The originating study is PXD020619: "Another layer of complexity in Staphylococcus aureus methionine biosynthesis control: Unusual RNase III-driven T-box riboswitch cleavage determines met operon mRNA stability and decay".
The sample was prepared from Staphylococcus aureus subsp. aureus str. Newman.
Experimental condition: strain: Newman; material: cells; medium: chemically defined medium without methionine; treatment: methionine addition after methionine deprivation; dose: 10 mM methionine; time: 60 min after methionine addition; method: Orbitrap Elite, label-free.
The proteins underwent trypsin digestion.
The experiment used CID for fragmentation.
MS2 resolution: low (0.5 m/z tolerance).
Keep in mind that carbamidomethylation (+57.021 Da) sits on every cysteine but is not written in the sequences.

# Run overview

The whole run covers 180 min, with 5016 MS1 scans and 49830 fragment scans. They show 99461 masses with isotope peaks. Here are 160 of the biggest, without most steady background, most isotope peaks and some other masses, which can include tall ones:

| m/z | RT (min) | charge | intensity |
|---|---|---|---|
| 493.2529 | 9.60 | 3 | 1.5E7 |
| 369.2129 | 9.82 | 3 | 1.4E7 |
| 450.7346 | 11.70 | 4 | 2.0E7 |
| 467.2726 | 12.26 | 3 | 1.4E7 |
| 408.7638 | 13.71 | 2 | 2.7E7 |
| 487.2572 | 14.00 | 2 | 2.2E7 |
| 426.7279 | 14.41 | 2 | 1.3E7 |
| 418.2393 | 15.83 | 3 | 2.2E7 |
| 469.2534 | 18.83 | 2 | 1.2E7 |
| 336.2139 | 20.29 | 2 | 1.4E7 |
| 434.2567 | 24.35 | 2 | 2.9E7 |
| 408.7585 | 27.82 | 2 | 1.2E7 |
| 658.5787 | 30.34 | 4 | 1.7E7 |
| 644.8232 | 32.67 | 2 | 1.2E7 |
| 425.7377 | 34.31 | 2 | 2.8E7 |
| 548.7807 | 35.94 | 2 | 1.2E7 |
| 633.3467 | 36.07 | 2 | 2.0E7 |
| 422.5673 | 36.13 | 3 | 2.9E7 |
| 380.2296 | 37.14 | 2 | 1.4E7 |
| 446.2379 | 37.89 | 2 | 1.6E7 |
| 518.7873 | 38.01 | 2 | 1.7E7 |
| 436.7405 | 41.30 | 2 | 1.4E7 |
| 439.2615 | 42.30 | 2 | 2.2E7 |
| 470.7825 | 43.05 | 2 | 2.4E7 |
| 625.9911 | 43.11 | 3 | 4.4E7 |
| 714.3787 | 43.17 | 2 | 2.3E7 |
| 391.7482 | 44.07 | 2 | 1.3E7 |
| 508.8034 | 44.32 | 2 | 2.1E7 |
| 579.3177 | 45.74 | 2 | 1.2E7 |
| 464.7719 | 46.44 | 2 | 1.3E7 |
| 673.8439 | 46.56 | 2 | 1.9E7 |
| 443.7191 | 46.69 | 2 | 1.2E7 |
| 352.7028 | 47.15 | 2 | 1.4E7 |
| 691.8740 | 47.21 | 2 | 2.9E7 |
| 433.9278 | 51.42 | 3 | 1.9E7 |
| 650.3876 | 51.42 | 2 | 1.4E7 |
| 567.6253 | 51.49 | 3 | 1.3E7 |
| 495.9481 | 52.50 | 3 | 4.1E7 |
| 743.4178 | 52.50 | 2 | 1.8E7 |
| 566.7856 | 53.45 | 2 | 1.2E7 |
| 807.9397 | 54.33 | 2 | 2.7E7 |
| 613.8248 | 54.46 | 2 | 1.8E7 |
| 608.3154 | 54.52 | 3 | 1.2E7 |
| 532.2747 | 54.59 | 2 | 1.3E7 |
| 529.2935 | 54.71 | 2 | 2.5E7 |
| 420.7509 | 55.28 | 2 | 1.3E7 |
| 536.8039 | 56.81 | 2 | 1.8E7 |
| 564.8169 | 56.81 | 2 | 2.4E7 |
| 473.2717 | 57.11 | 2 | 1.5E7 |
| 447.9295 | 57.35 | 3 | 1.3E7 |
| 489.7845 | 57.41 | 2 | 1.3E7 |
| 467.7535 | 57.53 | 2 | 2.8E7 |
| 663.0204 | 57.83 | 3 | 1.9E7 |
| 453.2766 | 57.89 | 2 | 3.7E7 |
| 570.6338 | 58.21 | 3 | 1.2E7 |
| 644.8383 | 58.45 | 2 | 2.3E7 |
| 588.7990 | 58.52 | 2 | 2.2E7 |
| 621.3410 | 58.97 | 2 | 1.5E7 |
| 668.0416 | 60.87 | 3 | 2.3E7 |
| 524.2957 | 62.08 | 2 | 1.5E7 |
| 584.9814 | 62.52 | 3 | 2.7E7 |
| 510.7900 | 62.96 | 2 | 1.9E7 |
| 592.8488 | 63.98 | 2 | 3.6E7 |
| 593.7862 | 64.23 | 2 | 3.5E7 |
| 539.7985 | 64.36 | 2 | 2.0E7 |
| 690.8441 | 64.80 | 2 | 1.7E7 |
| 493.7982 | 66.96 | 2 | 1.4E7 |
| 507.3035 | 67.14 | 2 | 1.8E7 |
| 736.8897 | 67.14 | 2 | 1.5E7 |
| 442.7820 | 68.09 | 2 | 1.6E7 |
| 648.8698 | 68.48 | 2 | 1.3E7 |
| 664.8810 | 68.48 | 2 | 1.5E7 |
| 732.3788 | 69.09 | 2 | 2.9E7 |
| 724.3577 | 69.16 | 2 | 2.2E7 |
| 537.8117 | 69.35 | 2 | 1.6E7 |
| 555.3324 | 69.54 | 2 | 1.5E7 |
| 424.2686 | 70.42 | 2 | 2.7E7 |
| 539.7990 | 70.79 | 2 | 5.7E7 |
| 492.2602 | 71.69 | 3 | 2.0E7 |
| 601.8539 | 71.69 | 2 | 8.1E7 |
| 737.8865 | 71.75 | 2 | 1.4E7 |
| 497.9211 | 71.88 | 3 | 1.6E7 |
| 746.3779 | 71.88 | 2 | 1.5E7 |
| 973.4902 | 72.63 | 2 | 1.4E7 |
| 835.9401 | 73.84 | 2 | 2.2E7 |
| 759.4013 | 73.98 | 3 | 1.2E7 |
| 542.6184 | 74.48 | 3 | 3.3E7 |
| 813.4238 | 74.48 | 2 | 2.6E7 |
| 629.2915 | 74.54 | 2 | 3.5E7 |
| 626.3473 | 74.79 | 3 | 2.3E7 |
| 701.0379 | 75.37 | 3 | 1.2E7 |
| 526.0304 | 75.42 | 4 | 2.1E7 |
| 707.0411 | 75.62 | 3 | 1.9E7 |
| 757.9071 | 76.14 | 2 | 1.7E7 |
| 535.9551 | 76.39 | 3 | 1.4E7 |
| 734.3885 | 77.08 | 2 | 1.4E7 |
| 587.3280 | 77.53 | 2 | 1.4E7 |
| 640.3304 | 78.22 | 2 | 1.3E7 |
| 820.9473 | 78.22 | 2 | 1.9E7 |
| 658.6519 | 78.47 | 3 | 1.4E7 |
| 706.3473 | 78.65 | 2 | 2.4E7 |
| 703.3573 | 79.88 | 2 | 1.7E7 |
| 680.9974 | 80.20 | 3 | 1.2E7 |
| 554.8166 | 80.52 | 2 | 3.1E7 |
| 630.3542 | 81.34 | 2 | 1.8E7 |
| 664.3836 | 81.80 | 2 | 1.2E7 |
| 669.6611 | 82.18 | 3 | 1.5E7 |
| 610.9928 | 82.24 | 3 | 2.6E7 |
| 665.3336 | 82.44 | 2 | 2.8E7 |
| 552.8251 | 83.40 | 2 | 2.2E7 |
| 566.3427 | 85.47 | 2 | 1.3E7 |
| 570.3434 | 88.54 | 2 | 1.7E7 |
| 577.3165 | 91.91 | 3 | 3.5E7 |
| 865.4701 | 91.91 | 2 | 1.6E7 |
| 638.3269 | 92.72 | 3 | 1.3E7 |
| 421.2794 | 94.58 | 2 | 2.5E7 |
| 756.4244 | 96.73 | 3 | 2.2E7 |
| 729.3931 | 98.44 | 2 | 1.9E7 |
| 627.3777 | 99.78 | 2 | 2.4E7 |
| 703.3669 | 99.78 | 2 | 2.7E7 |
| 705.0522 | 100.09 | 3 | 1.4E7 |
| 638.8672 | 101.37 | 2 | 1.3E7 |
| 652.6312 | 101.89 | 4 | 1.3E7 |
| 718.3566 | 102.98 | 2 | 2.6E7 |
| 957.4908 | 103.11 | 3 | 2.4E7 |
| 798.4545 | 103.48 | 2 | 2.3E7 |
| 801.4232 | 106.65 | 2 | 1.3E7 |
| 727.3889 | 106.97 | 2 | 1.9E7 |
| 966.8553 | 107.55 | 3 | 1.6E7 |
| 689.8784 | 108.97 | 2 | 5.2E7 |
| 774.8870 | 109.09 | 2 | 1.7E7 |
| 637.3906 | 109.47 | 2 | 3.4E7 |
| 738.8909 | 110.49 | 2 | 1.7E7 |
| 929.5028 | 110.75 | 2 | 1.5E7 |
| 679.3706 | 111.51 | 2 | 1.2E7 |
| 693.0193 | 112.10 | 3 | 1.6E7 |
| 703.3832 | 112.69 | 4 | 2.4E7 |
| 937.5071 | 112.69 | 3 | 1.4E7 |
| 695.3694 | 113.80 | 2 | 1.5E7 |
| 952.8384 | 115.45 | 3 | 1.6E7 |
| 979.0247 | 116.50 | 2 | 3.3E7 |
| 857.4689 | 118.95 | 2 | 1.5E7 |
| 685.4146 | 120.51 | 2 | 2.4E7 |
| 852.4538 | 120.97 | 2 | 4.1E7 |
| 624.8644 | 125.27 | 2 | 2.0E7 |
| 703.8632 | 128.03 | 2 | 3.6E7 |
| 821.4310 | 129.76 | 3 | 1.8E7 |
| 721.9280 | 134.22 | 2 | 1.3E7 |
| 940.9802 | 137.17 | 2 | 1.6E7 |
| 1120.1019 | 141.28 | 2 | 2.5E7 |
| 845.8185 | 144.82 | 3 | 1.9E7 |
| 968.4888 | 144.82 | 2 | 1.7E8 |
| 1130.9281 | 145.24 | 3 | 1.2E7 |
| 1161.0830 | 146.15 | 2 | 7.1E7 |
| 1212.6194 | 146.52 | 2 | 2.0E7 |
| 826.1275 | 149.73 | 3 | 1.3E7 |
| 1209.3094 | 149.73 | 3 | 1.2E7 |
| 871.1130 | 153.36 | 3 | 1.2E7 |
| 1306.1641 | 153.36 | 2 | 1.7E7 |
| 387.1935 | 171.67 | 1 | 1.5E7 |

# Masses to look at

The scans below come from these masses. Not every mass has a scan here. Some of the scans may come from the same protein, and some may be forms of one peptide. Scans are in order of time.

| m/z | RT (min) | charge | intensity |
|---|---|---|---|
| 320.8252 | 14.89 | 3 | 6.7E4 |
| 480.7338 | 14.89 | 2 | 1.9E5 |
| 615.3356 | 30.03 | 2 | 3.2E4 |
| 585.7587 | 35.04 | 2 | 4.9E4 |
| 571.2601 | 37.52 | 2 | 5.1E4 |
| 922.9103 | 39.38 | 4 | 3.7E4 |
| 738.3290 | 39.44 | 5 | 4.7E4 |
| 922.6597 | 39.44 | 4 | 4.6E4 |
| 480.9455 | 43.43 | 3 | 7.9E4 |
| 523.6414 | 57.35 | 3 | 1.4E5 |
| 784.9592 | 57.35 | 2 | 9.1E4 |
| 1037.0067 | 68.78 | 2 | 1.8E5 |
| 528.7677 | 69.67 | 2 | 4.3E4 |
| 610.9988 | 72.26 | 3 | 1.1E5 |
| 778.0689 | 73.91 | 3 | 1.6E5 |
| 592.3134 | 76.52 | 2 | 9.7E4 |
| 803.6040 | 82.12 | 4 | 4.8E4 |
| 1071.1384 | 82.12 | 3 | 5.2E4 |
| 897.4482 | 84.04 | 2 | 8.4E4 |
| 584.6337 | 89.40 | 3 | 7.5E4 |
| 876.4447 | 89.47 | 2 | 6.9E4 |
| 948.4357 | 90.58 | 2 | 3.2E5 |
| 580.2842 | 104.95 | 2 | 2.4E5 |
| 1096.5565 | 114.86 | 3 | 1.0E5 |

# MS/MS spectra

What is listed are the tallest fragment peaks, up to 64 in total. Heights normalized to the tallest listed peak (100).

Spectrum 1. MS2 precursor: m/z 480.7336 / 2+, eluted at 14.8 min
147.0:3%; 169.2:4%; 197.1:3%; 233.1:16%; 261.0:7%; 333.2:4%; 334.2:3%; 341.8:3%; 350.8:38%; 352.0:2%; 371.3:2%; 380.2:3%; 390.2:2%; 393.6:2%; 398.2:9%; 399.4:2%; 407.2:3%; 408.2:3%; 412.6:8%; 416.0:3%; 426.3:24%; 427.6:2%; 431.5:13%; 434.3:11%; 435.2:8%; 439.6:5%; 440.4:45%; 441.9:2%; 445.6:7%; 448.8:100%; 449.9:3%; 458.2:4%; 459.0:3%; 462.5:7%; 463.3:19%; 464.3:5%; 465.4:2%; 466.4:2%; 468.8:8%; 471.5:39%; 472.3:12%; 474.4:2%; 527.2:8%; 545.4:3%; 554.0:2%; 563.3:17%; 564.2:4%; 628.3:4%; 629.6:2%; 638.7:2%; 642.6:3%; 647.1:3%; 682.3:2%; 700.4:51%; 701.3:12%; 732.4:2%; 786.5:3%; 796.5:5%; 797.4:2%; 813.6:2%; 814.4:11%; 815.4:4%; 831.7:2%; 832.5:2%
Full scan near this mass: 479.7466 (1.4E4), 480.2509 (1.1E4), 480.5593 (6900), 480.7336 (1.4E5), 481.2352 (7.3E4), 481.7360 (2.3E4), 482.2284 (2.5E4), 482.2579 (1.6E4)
Proposed sequence: M[Oxidation]LHETWK (confidence 99%)
Protein: Uncharacterized protein (NWMN_1323, A0A0H3K8I5)
Peak identities:
* 147.0 = y1
* 233.1 = a2
* 333.2 = y2
* 350.8 = y5 2+
* 380.2 = b3-H2O
* 398.2 = b3
* 434.3 = y3
* 471.5 = parent-H2O 2+
* 527.2 = b4
* 563.3 = y4
* 564.2 = y4 isotope
* 628.3 = b5
* 682.3 = y5-H2O
* 700.4 = y5
* 701.3 = y5 isotope
* 813.6 = y6
* 814.4 = b6
* 815.4 = b6 isotope

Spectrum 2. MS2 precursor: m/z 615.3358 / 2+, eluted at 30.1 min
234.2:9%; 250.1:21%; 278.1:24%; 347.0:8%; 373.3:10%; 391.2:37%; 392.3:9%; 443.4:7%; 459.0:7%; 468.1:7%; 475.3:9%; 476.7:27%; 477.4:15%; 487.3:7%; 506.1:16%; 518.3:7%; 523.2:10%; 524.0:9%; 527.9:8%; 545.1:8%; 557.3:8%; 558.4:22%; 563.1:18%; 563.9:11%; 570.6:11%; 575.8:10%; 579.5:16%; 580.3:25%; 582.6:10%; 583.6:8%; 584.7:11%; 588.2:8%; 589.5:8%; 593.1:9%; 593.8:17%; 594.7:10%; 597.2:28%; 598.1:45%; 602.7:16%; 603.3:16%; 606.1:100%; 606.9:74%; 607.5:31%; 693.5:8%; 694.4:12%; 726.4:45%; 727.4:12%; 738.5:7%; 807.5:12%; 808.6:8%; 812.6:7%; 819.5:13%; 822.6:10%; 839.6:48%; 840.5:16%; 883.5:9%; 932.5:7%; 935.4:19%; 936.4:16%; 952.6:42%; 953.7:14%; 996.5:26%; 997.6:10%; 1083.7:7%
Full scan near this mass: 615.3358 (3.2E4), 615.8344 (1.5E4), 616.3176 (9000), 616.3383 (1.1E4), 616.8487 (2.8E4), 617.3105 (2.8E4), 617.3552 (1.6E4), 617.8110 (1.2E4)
Proposed sequence: NYLLNHQISK (confidence 99%)
Protein: Capsular polysaccharide biosynthesis protein glycosyltransferase CapL (capL, A0A0H3K5N3)
Peak identities:
* 234.2 = y2
* 250.1 = a2
* 278.1 = b2
* 373.3 = b3-H2O
* 391.2 = b3
* 392.3 = b3 isotope
* 475.3 = y4
* 487.3 = b4-NH3
* 558.4 = y9 2+
* 606.1 = parent-H2O 2+
* 726.4 = y6
* 727.4 = y6 isotope
* 738.5 = b6-NH3
* 839.6 = y7
* 840.5 = y7 isotope
* 883.5 = b7
* 952.6 = y8
* 953.7 = y8 isotope
* 996.5 = b8
* 997.6 = b8 isotope
* 1083.7 = b9

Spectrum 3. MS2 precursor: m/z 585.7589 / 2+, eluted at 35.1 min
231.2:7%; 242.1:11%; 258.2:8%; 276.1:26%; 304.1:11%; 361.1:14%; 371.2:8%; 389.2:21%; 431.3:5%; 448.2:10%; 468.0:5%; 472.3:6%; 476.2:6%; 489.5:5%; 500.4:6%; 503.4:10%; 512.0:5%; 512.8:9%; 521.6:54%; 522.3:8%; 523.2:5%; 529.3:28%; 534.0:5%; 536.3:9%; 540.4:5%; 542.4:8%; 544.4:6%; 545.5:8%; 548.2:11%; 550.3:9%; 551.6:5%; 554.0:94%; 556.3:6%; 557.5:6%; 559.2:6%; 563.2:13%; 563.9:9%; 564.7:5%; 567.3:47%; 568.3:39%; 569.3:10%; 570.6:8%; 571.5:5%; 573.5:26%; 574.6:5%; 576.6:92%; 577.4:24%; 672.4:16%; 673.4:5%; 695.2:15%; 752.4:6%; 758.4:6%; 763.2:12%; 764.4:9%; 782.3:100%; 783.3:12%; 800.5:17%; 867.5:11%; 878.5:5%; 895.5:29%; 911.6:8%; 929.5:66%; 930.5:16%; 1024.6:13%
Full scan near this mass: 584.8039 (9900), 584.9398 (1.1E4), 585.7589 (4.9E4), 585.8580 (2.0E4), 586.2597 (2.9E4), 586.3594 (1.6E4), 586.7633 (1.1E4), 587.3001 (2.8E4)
Proposed sequence: GAFISM[Oxidation]EDER (confidence 99%)
Protein: Monofunctional glycosyltransferase (mgt, A6QI56)
Peak identities:
* 258.2 = b3-H2O
* 276.1 = b3
* 304.1 = y2
* 371.2 = b4-H2O
* 389.2 = b4
* 476.2 = b5
* 521.6 = y8 2+
* 548.2 = y4
* 557.5 = y9 2+
* 576.6 = parent-H2O 2+
* 695.2 = y5
* 752.4 = b7
* 782.3 = y6
* 783.3 = y6 isotope
* 867.5 = b8
* 895.5 = y7

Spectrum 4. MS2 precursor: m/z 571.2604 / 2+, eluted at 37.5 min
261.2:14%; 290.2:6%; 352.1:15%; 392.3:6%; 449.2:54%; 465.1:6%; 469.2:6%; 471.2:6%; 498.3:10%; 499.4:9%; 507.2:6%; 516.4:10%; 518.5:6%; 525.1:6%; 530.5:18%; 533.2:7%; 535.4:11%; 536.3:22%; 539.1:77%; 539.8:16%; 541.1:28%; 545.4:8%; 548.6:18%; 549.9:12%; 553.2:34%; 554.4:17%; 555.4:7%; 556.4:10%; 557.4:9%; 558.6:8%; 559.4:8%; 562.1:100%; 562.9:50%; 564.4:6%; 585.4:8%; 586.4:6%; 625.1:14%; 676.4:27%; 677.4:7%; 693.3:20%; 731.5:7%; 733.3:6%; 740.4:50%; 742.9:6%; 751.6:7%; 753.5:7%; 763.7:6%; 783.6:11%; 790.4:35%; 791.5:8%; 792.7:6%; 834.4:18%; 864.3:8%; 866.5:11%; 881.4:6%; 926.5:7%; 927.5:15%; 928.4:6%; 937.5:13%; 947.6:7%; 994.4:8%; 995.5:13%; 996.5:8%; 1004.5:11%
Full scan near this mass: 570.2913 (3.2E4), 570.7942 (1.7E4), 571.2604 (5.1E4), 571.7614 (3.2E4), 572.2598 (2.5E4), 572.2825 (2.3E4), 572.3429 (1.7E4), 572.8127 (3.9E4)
Proposed sequence: M[Oxidation]GFNNIGMNK (confidence 99%)
Protein: Dihydroorotate dehydrogenase (quinone) (pyrD, A0A0H3KAP8)
Peak identities:
* 261.2 = y2
* 352.1 = b3
* 392.3 = y3
* 449.2 = y4
* 545.4 = y5-NH3
* 562.1 = parent-H2O 2+
* 676.4 = y6
* 677.4 = y6 isotope
* 693.3 = b6
* 733.3 = b7-NH3
* 790.4 = y7
* 791.5 = y7 isotope
* 864.3 = b8-NH3
* 881.4 = b8
* 937.5 = y8
* 995.5 = b9
* 996.5 = b9 isotope

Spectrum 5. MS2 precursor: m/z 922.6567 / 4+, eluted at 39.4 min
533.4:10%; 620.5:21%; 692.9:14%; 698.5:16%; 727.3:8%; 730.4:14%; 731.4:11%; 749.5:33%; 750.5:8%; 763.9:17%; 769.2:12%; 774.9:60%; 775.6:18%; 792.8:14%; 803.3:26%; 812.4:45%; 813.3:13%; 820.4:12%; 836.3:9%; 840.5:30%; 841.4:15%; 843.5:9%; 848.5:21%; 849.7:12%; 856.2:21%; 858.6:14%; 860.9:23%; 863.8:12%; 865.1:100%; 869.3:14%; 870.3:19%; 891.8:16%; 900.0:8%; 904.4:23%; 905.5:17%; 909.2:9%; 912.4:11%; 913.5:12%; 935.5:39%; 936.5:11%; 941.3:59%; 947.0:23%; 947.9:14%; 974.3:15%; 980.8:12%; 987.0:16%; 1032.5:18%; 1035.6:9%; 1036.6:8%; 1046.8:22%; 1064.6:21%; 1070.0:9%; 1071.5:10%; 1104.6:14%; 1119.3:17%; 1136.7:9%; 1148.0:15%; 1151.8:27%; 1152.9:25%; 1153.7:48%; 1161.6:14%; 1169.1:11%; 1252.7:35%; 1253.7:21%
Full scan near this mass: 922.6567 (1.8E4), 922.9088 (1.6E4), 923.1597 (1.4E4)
Proposed sequence: TEPQHHIGNQTESNHDEDHDITSESVESAESVK via the M+1 peak (confidence 65%) or TEPQHHIGN[Deamidated]QTESNHDEDHDITSESVESAESVK (confidence 10%) or TEPQHHIGNQTESN[Deamidated]HDEDHDITSESVESAESVK (confidence 5%)
Protein: Lysostaphin resistance protein A (lyrA, A0A0H3KA40), if the peptide is right
Peak identities under the best match:
* 533.4 = y5
* 620.5 = y6
* 730.4 = b6
* 749.5 = y7
* 750.5 = y7 isotope
* 774.9 = b20 3+
* 812.4 = b21 3+
* 843.5 = b7
* 848.5 = y8
* 849.7 = y8 isotope
* 856.2 = b15 2+
* 913.5 = b16 2+
* 935.5 = y9
* 936.5 = y9 isotope
* 1035.6 = b18 2+
* 1064.6 = y10
* 1151.8 = y11
* 1161.6 = b20 2+
* 1252.7 = y12
* 1253.7 = y12 isotope

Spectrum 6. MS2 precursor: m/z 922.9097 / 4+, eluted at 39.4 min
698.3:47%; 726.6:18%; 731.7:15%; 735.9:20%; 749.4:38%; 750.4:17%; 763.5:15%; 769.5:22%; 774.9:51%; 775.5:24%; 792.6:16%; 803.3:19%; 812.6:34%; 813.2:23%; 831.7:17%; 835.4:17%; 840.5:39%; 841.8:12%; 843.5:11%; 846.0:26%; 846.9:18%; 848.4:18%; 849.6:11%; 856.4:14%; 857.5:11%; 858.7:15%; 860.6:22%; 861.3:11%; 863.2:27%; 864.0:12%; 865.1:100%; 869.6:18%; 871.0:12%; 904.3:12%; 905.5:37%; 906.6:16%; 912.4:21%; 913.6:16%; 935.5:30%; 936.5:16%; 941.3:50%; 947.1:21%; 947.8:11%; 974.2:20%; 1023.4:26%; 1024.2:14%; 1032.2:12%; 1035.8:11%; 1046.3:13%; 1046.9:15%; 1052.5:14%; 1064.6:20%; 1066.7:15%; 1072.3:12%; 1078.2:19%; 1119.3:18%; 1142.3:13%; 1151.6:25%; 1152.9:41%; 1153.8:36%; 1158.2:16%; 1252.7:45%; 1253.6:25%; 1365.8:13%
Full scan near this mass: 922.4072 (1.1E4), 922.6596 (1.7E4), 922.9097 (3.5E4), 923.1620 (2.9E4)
Proposed sequence: TEPQHHIGNQTESNHDEDHDITSESVESAESVK via the M+2 peak (confidence 80%) or TEPQHHIGN[Deamidated]QTESNHDEDHDITSESVESAESVK via the M+1 peak (confidence 10%) or TEPQHHIGNQTESN[Deamidated]HDEDHDITSESVESAESVK via the M+1 peak (confidence 5%)
Deamidation and a 13C precursor both add about 1 Da.
Protein: Lysostaphin resistance protein A (lyrA, A0A0H3KA40)
Peak identities under the best match:
* 749.4 = y7
* 750.4 = y7 isotope
* 774.9 = b20 3+
* 812.6 = b21 3+
* 843.5 = b7
* 848.4 = y8
* 849.6 = y8 isotope
* 935.5 = y9
* 936.5 = y9 isotope
* 1064.6 = y10
* 1151.6 = y11
* 1152.9 = y31 3+ or b20-H2O 2+
* 1158.2 = y21 2+
* 1252.7 = y12
* 1253.6 = y12 isotope
* 1365.8 = y13

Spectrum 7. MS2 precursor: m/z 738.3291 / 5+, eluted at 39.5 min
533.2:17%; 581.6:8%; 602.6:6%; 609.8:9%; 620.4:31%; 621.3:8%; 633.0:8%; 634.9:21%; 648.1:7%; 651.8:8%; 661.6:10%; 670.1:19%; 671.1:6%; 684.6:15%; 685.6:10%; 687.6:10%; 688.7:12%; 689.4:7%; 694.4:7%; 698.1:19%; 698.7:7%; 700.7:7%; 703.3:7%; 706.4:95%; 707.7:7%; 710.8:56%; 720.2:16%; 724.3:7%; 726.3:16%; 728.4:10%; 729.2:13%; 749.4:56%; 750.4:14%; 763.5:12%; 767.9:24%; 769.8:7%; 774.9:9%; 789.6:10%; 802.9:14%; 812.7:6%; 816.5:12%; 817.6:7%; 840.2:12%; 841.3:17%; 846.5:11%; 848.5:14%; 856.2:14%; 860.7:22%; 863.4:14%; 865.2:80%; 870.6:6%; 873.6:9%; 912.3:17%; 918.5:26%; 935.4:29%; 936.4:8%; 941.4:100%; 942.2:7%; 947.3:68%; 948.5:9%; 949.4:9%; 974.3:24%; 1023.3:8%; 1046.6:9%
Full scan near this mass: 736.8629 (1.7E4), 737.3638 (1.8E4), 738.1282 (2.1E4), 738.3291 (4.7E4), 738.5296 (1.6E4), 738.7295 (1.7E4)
Proposed sequence: TEPQHHIGNQTESNHDEDHDITSESVESAESVK via the M+1 peak (confidence 80%)
Protein: Lysostaphin resistance protein A (lyrA, A0A0H3KA40), if the peptide is right
Peak identities:
* 533.2 = y5
* 620.4 = y6
* 621.3 = y6 isotope
* 749.4 = y7
* 750.4 = y7 isotope
* 848.5 = y8
* 935.4 = y9
* 936.4 = y9 isotope
* 947.3 = b25 3+

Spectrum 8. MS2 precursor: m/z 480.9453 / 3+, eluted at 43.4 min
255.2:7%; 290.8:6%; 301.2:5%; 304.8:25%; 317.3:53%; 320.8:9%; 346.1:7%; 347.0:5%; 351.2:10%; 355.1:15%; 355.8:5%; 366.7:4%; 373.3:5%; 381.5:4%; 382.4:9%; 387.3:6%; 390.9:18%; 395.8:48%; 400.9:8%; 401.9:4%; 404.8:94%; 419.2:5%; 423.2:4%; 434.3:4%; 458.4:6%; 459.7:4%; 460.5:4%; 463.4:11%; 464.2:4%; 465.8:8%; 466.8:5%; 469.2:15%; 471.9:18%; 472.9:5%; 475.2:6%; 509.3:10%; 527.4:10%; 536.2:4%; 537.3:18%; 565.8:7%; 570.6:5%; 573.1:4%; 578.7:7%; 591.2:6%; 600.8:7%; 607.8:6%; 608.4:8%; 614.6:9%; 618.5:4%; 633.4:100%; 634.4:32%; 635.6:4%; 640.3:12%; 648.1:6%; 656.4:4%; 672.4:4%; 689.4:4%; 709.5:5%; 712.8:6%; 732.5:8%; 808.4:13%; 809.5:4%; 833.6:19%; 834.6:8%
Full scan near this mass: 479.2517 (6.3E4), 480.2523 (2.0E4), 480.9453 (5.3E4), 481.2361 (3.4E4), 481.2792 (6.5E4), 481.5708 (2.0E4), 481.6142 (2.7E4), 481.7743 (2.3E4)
Proposed sequence: KQHDVTVPIYLK (confidence 99%)
Protein: Dihydroorotate dehydrogenase (quinone) (pyrD, A0A0H3KAP8)
Peak identities:
* 304.8 = b5 2+
* 317.3 = y5 2+
* 355.1 = b6 2+
* 395.8 = y10 3+ or b7-H2O 2+
* 404.8 = b7 2+
* 423.2 = y3
* 509.3 = b4
* 608.4 = b5
* 633.4 = y5
* 634.4 = y5 isotope
* 709.5 = b6
* 732.5 = y6
* 808.4 = b7
* 809.5 = b7 isotope
* 833.6 = y7
* 834.6 = y7 isotope

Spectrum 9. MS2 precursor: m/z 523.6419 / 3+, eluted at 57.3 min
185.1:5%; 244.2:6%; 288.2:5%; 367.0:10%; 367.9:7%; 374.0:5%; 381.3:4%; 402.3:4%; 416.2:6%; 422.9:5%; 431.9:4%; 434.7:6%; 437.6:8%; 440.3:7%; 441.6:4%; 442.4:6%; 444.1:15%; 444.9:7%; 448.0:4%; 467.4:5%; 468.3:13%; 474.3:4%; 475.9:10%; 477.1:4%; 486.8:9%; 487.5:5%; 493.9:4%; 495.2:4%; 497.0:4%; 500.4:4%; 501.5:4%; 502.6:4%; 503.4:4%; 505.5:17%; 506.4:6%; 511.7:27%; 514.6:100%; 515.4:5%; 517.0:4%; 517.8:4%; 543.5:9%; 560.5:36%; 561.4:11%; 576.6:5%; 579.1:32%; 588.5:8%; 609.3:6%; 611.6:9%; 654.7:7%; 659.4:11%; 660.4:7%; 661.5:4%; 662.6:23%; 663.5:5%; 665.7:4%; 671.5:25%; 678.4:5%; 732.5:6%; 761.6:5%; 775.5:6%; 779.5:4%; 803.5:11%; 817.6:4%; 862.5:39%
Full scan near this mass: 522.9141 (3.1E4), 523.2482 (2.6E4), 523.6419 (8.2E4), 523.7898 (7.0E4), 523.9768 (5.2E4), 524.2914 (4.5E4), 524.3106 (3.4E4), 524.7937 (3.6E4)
Proposed sequence: QVGQAIVTIATSRPK (confidence 99%)
Protein: UPF0340 protein NWMN_2018 (NWMN_2018, A6QIV8) (or a close relative)
Peak identities:
* 437.6 = y8 2+
* 486.8 = y9 2+
* 543.5 = y10 2+
* 579.1 = y11 2+
* 588.5 = y5
* 659.4 = y6
* 662.6 = y13-H2O 2+
* 671.5 = y13 2+

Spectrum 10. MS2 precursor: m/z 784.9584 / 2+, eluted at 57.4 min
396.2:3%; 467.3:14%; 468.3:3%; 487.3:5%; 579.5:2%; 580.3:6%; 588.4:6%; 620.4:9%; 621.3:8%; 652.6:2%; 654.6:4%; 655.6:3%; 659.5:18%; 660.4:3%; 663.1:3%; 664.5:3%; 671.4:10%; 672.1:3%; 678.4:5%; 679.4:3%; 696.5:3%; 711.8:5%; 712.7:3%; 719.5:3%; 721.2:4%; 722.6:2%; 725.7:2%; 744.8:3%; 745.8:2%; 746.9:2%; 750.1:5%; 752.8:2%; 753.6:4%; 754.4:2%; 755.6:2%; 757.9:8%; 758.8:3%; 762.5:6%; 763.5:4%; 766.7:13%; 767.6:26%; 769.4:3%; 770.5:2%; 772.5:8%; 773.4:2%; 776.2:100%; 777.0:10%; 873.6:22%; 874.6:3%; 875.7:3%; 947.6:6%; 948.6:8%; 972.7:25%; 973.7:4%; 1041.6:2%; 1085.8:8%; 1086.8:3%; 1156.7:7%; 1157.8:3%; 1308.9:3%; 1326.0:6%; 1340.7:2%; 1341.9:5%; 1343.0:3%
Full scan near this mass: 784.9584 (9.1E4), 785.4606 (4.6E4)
The same neutral mass as scan 9, in a different charge state and at about the same time. The peaks in common include scan 9's y5, y6 and y13 2+.
Proposed sequence: QVGQAIVTIATSRPK (confidence 99%)
Protein: UPF0340 protein NWMN_2018 (NWMN_2018, A6QIV8) (or a close relative)
Peak identities:
* 396.2 = b4-NH3
* 467.3 = b5-NH3
* 468.3 = b5-NH3 isotope
* 487.3 = y4
* 579.5 = b6-H2O
* 580.3 = b6-NH3
* 588.4 = y5
* 659.5 = y6
* 660.4 = y6 isotope
* 671.4 = y13 2+
* 696.5 = b7
* 755.6 = y7-NH3
* 772.5 = y7
* 773.4 = y7 isotope
* 776.2 = parent-H2O 2+
* 873.6 = y8
* 874.6 = y8 isotope
* 972.7 = y9
* 973.7 = y9 isotope
* 1085.8 = y10
* 1086.8 = y10 isotope
* 1156.7 = y11
* 1157.8 = y11 isotope
* 1308.9 = b13-NH3
* 1326.0 = b13
* 1341.9 = y13
* 1343.0 = y13 isotope

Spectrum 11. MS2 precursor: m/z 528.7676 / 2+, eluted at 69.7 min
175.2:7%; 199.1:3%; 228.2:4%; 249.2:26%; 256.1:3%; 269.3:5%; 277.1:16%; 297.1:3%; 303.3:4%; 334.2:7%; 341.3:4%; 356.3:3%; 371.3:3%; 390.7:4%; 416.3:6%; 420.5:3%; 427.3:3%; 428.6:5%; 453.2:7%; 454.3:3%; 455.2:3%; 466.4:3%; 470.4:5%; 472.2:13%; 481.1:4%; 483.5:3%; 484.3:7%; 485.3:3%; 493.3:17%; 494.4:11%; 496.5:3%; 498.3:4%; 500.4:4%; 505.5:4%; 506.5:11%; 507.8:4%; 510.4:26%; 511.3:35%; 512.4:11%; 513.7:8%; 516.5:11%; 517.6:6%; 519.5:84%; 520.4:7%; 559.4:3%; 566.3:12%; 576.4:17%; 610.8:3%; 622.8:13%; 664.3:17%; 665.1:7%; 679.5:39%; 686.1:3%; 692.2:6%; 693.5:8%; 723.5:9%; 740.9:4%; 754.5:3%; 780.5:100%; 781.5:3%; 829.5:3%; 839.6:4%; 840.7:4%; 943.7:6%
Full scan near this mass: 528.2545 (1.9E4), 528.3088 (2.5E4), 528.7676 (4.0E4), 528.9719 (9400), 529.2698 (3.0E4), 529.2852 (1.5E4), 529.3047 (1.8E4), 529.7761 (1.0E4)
Proposed sequence: LYGFCIQR (confidence 99%)
Protein: Sulfur carrier protein FdhD (fdhD, A6QJC0)
Peak identities:
* 175.2 = y1
* 249.2 = a2
* 277.1 = b2
* 303.3 = y2
* 334.2 = b3
* 416.3 = y3
* 472.2 = y7 2+
* 519.5 = parent-H2O 2+
* 559.4 = y4-NH3
* 576.4 = y4
* 723.5 = y5
* 754.5 = b6
* 780.5 = y6
* 781.5 = y6 isotope

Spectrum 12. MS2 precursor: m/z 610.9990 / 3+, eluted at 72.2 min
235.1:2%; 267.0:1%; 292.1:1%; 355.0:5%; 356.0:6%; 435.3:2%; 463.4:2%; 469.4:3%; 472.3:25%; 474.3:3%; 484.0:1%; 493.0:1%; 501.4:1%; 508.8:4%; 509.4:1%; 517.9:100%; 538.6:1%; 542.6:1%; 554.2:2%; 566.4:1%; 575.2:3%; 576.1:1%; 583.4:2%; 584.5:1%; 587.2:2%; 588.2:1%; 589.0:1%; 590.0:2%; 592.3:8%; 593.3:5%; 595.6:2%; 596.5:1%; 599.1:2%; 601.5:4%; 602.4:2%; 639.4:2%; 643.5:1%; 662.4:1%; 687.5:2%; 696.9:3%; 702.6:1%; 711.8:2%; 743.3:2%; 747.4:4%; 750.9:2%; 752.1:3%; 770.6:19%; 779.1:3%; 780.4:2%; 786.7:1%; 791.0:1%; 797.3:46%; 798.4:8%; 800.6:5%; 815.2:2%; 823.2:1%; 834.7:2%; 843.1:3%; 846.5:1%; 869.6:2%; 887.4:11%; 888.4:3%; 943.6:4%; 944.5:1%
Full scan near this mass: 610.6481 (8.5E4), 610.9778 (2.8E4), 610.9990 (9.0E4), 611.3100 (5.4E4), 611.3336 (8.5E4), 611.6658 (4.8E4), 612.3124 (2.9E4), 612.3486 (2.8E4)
Proposed sequence: YKFDQDPHLQSVLIK (confidence 99%)
Protein: Exodeoxyribonuclease 7 large subunit (xseA, A6QH68)
Peak identities:
* 469.4 = y8 2+
* 472.3 = y4
* 508.8 = y9-H2O 2+
* 517.9 = y9 2+
* 696.9 = y12 2+
* 770.6 = y13 2+
* 797.3 = b6
* 798.4 = b6 isotope
* 800.6 = y7
* 843.1 = b14 2+

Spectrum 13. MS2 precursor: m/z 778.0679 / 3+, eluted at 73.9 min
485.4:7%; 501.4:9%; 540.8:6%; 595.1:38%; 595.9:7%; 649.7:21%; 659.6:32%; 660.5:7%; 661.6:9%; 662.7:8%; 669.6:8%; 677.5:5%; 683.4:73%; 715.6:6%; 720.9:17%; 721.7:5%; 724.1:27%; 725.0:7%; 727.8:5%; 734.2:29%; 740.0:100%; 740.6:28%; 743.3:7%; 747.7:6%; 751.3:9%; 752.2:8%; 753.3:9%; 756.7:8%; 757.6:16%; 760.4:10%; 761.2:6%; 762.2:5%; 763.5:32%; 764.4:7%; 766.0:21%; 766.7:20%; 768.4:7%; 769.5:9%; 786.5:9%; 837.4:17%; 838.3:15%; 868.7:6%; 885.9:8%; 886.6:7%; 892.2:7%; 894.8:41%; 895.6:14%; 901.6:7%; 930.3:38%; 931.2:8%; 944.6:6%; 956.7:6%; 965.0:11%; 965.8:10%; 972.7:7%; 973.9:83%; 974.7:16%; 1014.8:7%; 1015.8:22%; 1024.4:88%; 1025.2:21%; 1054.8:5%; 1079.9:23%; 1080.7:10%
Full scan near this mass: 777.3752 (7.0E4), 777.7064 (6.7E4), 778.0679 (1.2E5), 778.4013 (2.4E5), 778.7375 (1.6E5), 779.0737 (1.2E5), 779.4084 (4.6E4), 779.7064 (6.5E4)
Proposed sequence: DGLTSANKVEEGGLSGRPLFER (confidence 99%)
Protein: Dihydroorotate dehydrogenase (quinone) (pyrD, A0A0H3KAP8)
Peak identities:
* 595.1 = y11 2+
* 649.7 = y18 3+
* 659.6 = y12 2+
* 661.6 = y5
* 683.4 = y19 3+
* 720.9 = y20 3+ or b15-H2O 2+
* 724.1 = y13 2+
* 740.0 = y21 3+
* 837.4 = y15 2+
* 886.6 = b9
* 894.8 = y16 2+
* 930.3 = y17 2+
* 973.9 = y18 2+
* 1024.4 = y19 2+
* 1079.9 = b21 2+

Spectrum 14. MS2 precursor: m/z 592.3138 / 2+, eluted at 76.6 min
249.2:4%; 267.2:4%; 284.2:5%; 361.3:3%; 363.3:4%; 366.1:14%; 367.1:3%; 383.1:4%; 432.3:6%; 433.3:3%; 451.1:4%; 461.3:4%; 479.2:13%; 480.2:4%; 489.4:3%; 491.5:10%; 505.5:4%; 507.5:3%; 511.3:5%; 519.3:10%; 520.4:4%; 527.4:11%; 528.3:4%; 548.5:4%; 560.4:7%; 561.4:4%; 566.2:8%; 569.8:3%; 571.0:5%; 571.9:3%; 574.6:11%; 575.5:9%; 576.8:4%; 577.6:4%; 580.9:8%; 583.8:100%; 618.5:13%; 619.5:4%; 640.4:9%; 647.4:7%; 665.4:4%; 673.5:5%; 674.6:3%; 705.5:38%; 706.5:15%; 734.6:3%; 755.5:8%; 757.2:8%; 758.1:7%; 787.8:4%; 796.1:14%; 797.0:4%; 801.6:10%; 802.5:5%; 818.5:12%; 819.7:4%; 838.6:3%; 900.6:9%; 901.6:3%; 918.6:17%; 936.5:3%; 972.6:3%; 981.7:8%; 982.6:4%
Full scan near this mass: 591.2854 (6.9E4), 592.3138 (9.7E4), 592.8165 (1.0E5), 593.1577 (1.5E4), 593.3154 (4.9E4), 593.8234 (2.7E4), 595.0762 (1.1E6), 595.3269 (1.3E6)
Proposed sequence: SDYLSVSALTK (confidence 99%)
Protein: Exodeoxyribonuclease 7 large subunit (xseA, A6QH68)
Peak identities:
* 361.3 = y3
* 366.1 = b3
* 367.1 = b3 isotope
* 432.3 = y4
* 461.3 = b4-H2O
* 479.2 = b4
* 480.2 = b4 isotope
* 491.5 = y9 2+
* 519.3 = y5
* 520.4 = y5 isotope
* 566.2 = b5
* 618.5 = y6
* 619.5 = y6 isotope
* 647.4 = b6-H2O
* 665.4 = b6
* 705.5 = y7
* 706.5 = y7 isotope
* 801.6 = y8-NH3
* 802.5 = y8-NH3 isotope
* 818.5 = y8
* 819.7 = y8 isotope
* 936.5 = b9

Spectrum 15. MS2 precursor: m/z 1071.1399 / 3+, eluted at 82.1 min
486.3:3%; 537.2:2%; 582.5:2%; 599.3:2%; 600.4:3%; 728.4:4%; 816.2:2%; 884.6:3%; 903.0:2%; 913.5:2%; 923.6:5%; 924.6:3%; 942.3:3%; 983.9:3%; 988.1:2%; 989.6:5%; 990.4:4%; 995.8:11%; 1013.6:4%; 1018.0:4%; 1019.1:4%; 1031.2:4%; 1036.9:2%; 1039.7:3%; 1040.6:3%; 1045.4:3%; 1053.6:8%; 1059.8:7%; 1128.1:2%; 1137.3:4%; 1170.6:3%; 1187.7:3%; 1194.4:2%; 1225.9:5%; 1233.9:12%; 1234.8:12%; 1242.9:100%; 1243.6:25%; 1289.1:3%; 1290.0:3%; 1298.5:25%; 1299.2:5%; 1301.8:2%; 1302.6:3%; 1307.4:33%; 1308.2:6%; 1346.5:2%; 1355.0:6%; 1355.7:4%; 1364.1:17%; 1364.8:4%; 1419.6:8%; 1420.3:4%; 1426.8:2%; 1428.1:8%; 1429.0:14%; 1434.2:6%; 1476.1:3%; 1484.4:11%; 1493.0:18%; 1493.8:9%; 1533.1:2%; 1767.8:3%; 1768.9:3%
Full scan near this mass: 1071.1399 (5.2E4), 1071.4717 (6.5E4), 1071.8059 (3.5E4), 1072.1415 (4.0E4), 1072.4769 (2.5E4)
Proposed sequence: NLEELEPNNYLDHVNDDEETNHTEAEK (confidence 99%)
Protein: Lysostaphin resistance protein A (lyrA, A0A0H3KA40)
Peak identities:
* 486.3 = b4
* 599.3 = b5
* 728.4 = b6
* 884.6 = y15 2+
* 995.8 = y25 3+
* 1053.6 = b9
* 1187.7 = y10
* 1233.9 = y21-H2O 2+ or y21-NH3 2+
* 1242.9 = y21 2+
* 1298.5 = y22-H2O 2+ or y22-NH3 2+
* 1302.6 = y11
* 1307.4 = y22 2+
* 1364.1 = y23 2+
* 1419.6 = y24-NH3 2+ or y24-H2O 2+
* 1428.1 = y24 2+
* 1493.0 = y25 2+
* 1533.1 = b26 2+
* 1767.8 = y15
* 1768.9 = y15 isotope

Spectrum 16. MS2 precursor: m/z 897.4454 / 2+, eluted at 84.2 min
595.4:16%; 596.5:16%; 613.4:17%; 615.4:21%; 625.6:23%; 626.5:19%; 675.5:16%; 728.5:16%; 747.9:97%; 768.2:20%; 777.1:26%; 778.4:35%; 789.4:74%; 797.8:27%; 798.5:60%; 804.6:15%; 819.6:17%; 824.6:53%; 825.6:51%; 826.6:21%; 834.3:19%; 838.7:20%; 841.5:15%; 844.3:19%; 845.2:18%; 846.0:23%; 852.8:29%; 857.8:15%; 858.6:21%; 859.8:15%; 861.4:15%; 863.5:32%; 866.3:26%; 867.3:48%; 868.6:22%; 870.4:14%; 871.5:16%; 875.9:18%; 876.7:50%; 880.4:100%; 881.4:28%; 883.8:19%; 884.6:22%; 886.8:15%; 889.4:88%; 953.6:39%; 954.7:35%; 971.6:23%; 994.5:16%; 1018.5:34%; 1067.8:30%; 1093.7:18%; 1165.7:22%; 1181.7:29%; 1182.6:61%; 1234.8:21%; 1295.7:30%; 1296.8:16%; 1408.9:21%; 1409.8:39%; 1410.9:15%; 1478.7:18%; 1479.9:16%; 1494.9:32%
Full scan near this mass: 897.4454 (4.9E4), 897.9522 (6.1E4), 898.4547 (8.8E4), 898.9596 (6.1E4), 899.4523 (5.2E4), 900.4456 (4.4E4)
Proposed sequence: SNLANLDLEAQSEVYK (confidence 90%)
Protein: Uncharacterized protein (NWMN_0987, A0A0H3K843)
Peak identities:
* 595.4 = b6-H2O
* 613.4 = b6
* 625.6 = y5
* 728.5 = b7
* 824.6 = y7
* 841.5 = b8
* 889.4 = parent-NH3 2+
* 953.6 = y8
* 1181.7 = y10
* 1408.9 = y12

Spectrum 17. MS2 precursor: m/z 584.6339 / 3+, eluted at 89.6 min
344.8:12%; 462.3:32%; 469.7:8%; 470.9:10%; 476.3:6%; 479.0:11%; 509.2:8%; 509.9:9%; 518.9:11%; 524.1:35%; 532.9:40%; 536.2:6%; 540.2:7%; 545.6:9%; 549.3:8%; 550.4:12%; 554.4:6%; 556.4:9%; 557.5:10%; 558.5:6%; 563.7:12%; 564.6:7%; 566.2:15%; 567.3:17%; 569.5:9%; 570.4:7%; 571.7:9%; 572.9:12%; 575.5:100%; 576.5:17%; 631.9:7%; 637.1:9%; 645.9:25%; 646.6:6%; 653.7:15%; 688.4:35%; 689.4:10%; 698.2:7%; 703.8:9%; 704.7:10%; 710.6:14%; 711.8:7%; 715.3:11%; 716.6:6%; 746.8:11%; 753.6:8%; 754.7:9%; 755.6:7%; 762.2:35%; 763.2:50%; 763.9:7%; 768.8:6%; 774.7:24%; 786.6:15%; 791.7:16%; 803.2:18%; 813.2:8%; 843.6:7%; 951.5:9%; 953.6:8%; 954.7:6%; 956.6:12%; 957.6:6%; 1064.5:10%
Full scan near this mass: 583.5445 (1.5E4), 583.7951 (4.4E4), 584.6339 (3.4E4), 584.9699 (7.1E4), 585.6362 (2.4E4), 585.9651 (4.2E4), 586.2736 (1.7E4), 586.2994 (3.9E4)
Proposed sequence: YHYGLTDTLLLEKGE (confidence 99%)
Protein: Uncharacterized protein (NWMN_0987, A0A0H3K843)
Peak identities:
* 344.8 = y6 2+
* 462.3 = y4
* 476.3 = b8 2+
* 509.2 = y9 2+
* 524.1 = b9-H2O 2+
* 532.9 = b9 2+
* 575.5 = y5
* 576.5 = y5 isotope
* 645.9 = b11 2+
* 688.4 = y6
* 689.4 = y6 isotope
* 710.6 = b12 2+
* 774.7 = b13 2+
* 803.2 = b14 2+
* 951.5 = b8
* 1064.5 = b9

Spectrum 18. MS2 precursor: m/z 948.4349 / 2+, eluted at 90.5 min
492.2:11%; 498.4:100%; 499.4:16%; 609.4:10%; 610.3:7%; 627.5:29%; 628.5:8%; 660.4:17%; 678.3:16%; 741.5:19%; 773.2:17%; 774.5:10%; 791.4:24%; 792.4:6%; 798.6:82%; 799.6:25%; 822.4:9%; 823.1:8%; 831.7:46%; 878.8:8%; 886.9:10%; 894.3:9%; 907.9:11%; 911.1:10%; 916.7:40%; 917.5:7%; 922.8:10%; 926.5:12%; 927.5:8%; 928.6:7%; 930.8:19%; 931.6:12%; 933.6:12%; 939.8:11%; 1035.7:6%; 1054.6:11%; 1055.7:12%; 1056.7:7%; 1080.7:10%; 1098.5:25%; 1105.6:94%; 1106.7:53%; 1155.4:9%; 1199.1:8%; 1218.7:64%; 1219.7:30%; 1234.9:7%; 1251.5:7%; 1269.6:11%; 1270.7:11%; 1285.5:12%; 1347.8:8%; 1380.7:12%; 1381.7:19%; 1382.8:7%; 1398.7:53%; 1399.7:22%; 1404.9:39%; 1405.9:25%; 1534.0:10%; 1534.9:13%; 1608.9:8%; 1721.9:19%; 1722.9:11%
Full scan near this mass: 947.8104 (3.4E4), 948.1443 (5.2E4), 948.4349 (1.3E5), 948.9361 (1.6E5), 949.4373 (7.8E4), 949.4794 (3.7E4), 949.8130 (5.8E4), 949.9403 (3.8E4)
Proposed sequence: SM[Oxidation]QEGELCFGNEPLLR (confidence 99%)
Protein: Nicotinate phosphoribosyltransferase (nadC, A0A0H3K9A0)
Peak identities:
* 492.2 = b4
* 498.4 = y4
* 499.4 = y4 isotope
* 627.5 = y5
* 628.5 = y5 isotope
* 660.4 = b6-H2O
* 678.3 = b6
* 741.5 = y6
* 774.5 = b7-NH3
* 791.4 = b7
* 792.4 = b7 isotope
* 798.6 = y7
* 799.6 = y7 isotope
* 831.7 = y14 2+
* 939.8 = parent-H2O 2+
* 1098.5 = b9
* 1105.6 = y9
* 1106.7 = y9 isotope
* 1218.7 = y10
* 1219.7 = y10 isotope
* 1251.5 = b11-H2O
* 1269.6 = b11
* 1270.7 = b11 isotope
* 1347.8 = y11
* 1380.7 = b12-H2O
* 1398.7 = b12
* 1399.7 = b12 isotope
* 1404.9 = y12
* 1405.9 = y12 isotope
* 1534.0 = y13
* 1608.9 = b14
* 1721.9 = b15
* 1722.9 = b15 isotope

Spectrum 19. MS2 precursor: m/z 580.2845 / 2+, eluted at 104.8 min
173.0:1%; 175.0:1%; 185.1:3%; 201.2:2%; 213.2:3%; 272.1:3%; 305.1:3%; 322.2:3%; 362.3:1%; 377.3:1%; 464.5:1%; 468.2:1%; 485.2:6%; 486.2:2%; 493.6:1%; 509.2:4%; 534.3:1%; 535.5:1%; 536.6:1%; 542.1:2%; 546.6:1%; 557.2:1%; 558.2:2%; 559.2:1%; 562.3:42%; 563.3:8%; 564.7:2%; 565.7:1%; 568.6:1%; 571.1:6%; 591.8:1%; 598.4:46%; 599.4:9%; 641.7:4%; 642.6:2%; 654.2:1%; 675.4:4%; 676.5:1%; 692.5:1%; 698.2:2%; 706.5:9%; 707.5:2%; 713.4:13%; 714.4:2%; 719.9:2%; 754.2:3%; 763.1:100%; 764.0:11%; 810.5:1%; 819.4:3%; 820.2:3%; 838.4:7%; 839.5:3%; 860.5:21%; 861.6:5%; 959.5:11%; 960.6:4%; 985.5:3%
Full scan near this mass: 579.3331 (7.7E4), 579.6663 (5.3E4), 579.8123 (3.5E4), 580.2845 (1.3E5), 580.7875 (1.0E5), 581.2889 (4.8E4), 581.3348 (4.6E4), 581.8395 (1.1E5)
Proposed sequence: unknown

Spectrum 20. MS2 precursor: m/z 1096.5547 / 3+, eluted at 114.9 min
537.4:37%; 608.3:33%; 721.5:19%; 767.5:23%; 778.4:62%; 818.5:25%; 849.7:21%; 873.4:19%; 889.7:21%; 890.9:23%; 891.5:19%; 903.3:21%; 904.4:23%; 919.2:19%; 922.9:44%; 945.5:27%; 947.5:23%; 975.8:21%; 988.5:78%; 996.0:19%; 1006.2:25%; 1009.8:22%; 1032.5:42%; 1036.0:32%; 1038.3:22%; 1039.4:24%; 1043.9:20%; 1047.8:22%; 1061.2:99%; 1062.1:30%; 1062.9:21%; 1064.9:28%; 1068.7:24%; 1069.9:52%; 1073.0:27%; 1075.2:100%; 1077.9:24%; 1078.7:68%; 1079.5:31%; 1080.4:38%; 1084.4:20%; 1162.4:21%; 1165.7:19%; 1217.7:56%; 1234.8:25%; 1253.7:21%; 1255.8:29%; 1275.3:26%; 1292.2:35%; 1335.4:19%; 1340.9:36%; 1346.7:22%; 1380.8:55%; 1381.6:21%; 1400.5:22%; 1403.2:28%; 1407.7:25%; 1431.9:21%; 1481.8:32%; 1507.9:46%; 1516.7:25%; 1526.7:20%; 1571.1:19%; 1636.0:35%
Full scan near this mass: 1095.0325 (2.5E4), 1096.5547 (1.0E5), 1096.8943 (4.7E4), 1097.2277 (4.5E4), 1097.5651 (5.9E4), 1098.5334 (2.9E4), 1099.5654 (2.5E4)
Proposed sequence: LFTYKNPTLSQTIQGNTYDNPIGLAAGFDK (confidence 99%)
Protein: Dihydroorotate dehydrogenase (quinone) (pyrD, A0A0H3KAP8)
Peak identities:
* 537.4 = y5
* 608.3 = y6
* 721.5 = y7
* 767.5 = b6
* 778.4 = y8
* 890.9 = y17 2+
* 891.5 = y9
* 904.4 = b16 2+
* 945.5 = b17-H2O 2+
* 947.5 = y18 2+ or b8-H2O
* 988.5 = y10
* 1036.0 = b18 2+
* 1078.7 = b9
* 1162.4 = y22 2+
* 1165.7 = b10
* 1217.7 = y12
* 1255.8 = b22 2+
* 1275.3 = b23-H2O 2+
* 1340.9 = b24 2+
* 1380.8 = y13
* 1381.6 = y13 isotope
* 1481.8 = y14
* 1507.9 = b13
* 1636.0 = b14

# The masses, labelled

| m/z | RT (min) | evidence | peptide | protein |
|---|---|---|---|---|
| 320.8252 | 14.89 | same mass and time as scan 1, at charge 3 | M[Oxidation]LHETWK | Uncharacterized protein (A0A0H3K8I5) |
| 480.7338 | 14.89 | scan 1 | M[Oxidation]LHETWK | Uncharacterized protein (A0A0H3K8I5) |
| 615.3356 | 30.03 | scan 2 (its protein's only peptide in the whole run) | NYLLNHQISK | capL (rests on one peptide) |
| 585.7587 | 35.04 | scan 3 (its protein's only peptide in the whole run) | GAFISM[Oxidation]EDER | mgt (rests on one peptide) |
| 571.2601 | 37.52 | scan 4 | M[Oxidation]GFNNIGMNK | pyrD |
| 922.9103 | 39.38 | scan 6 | TEPQHHIGNQTESNHDEDHDITSESVESAESVK via the M+2 peak (uncertain) | lyrA |
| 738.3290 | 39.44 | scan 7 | TEPQHHIGNQTESNHDEDHDITSESVESAESVK via the M+1 peak (uncertain) | lyrA, if the peptide is right |
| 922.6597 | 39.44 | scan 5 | TEPQHHIGNQTESNHDEDHDITSESVESAESVK via the M+1 peak (uncertain) | lyrA, if the peptide is right |
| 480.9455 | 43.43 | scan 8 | KQHDVTVPIYLK | pyrD |
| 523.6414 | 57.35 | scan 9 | QVGQAIVTIATSRPK | NWMN_2018 (or a close relative) |
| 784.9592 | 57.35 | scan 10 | QVGQAIVTIATSRPK | NWMN_2018 (or a close relative) |
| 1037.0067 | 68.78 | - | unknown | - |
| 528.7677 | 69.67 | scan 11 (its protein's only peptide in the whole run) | LYGFCIQR | fdhD (rests on one peptide) |
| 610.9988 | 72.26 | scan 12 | YKFDQDPHLQSVLIK | xseA |
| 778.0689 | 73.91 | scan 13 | DGLTSANKVEEGGLSGRPLFER | pyrD |
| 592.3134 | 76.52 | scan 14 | SDYLSVSALTK | xseA |
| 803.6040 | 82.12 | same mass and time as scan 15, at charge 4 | NLEELEPNNYLDHVNDDEETNHTEAEK | lyrA |
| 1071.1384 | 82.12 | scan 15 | NLEELEPNNYLDHVNDDEETNHTEAEK | lyrA |
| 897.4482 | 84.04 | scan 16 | SNLANLDLEAQSEVYK | Uncharacterized protein (A0A0H3K843) |
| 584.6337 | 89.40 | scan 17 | YHYGLTDTLLLEKGE | Uncharacterized protein (A0A0H3K843) |
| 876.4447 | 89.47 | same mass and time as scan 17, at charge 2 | YHYGLTDTLLLEKGE | Uncharacterized protein (A0A0H3K843) |
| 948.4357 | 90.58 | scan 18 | SM[Oxidation]QEGELCFGNEPLLR | nadC |
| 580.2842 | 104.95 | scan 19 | unknown | - |
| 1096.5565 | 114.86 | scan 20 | LFTYKNPTLSQTIQGNTYDNPIGLAAGFDK | pyrD |

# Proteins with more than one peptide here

- Scans 4, 8, 13 and 20: 4 peptides of Dihydroorotate dehydrogenase (quinone) (pyrD, A0A0H3KAP8). These scans cover residues 41-70, 117-126, 206-217 and 251-272 of its 354 residues.
- Scans 6 and 15: 2 peptides of Lysostaphin resistance protein A (lyrA, A0A0H3KA40). These scans cover residues 263-289 and 332-364 of its 419 residues. Scans 5 and 7 may belong here too.
- Scans 12 and 14: 2 peptides of Exodeoxyribonuclease 7 large subunit (xseA, A6QH68). These scans cover residues 2-12 and 16-30 of its 445 residues.
- Scans 16 and 17: 2 peptides of Uncharacterized protein (NWMN_0987, A0A0H3K843). These scans cover residues 80-95 and 166-180 of its 180 residues.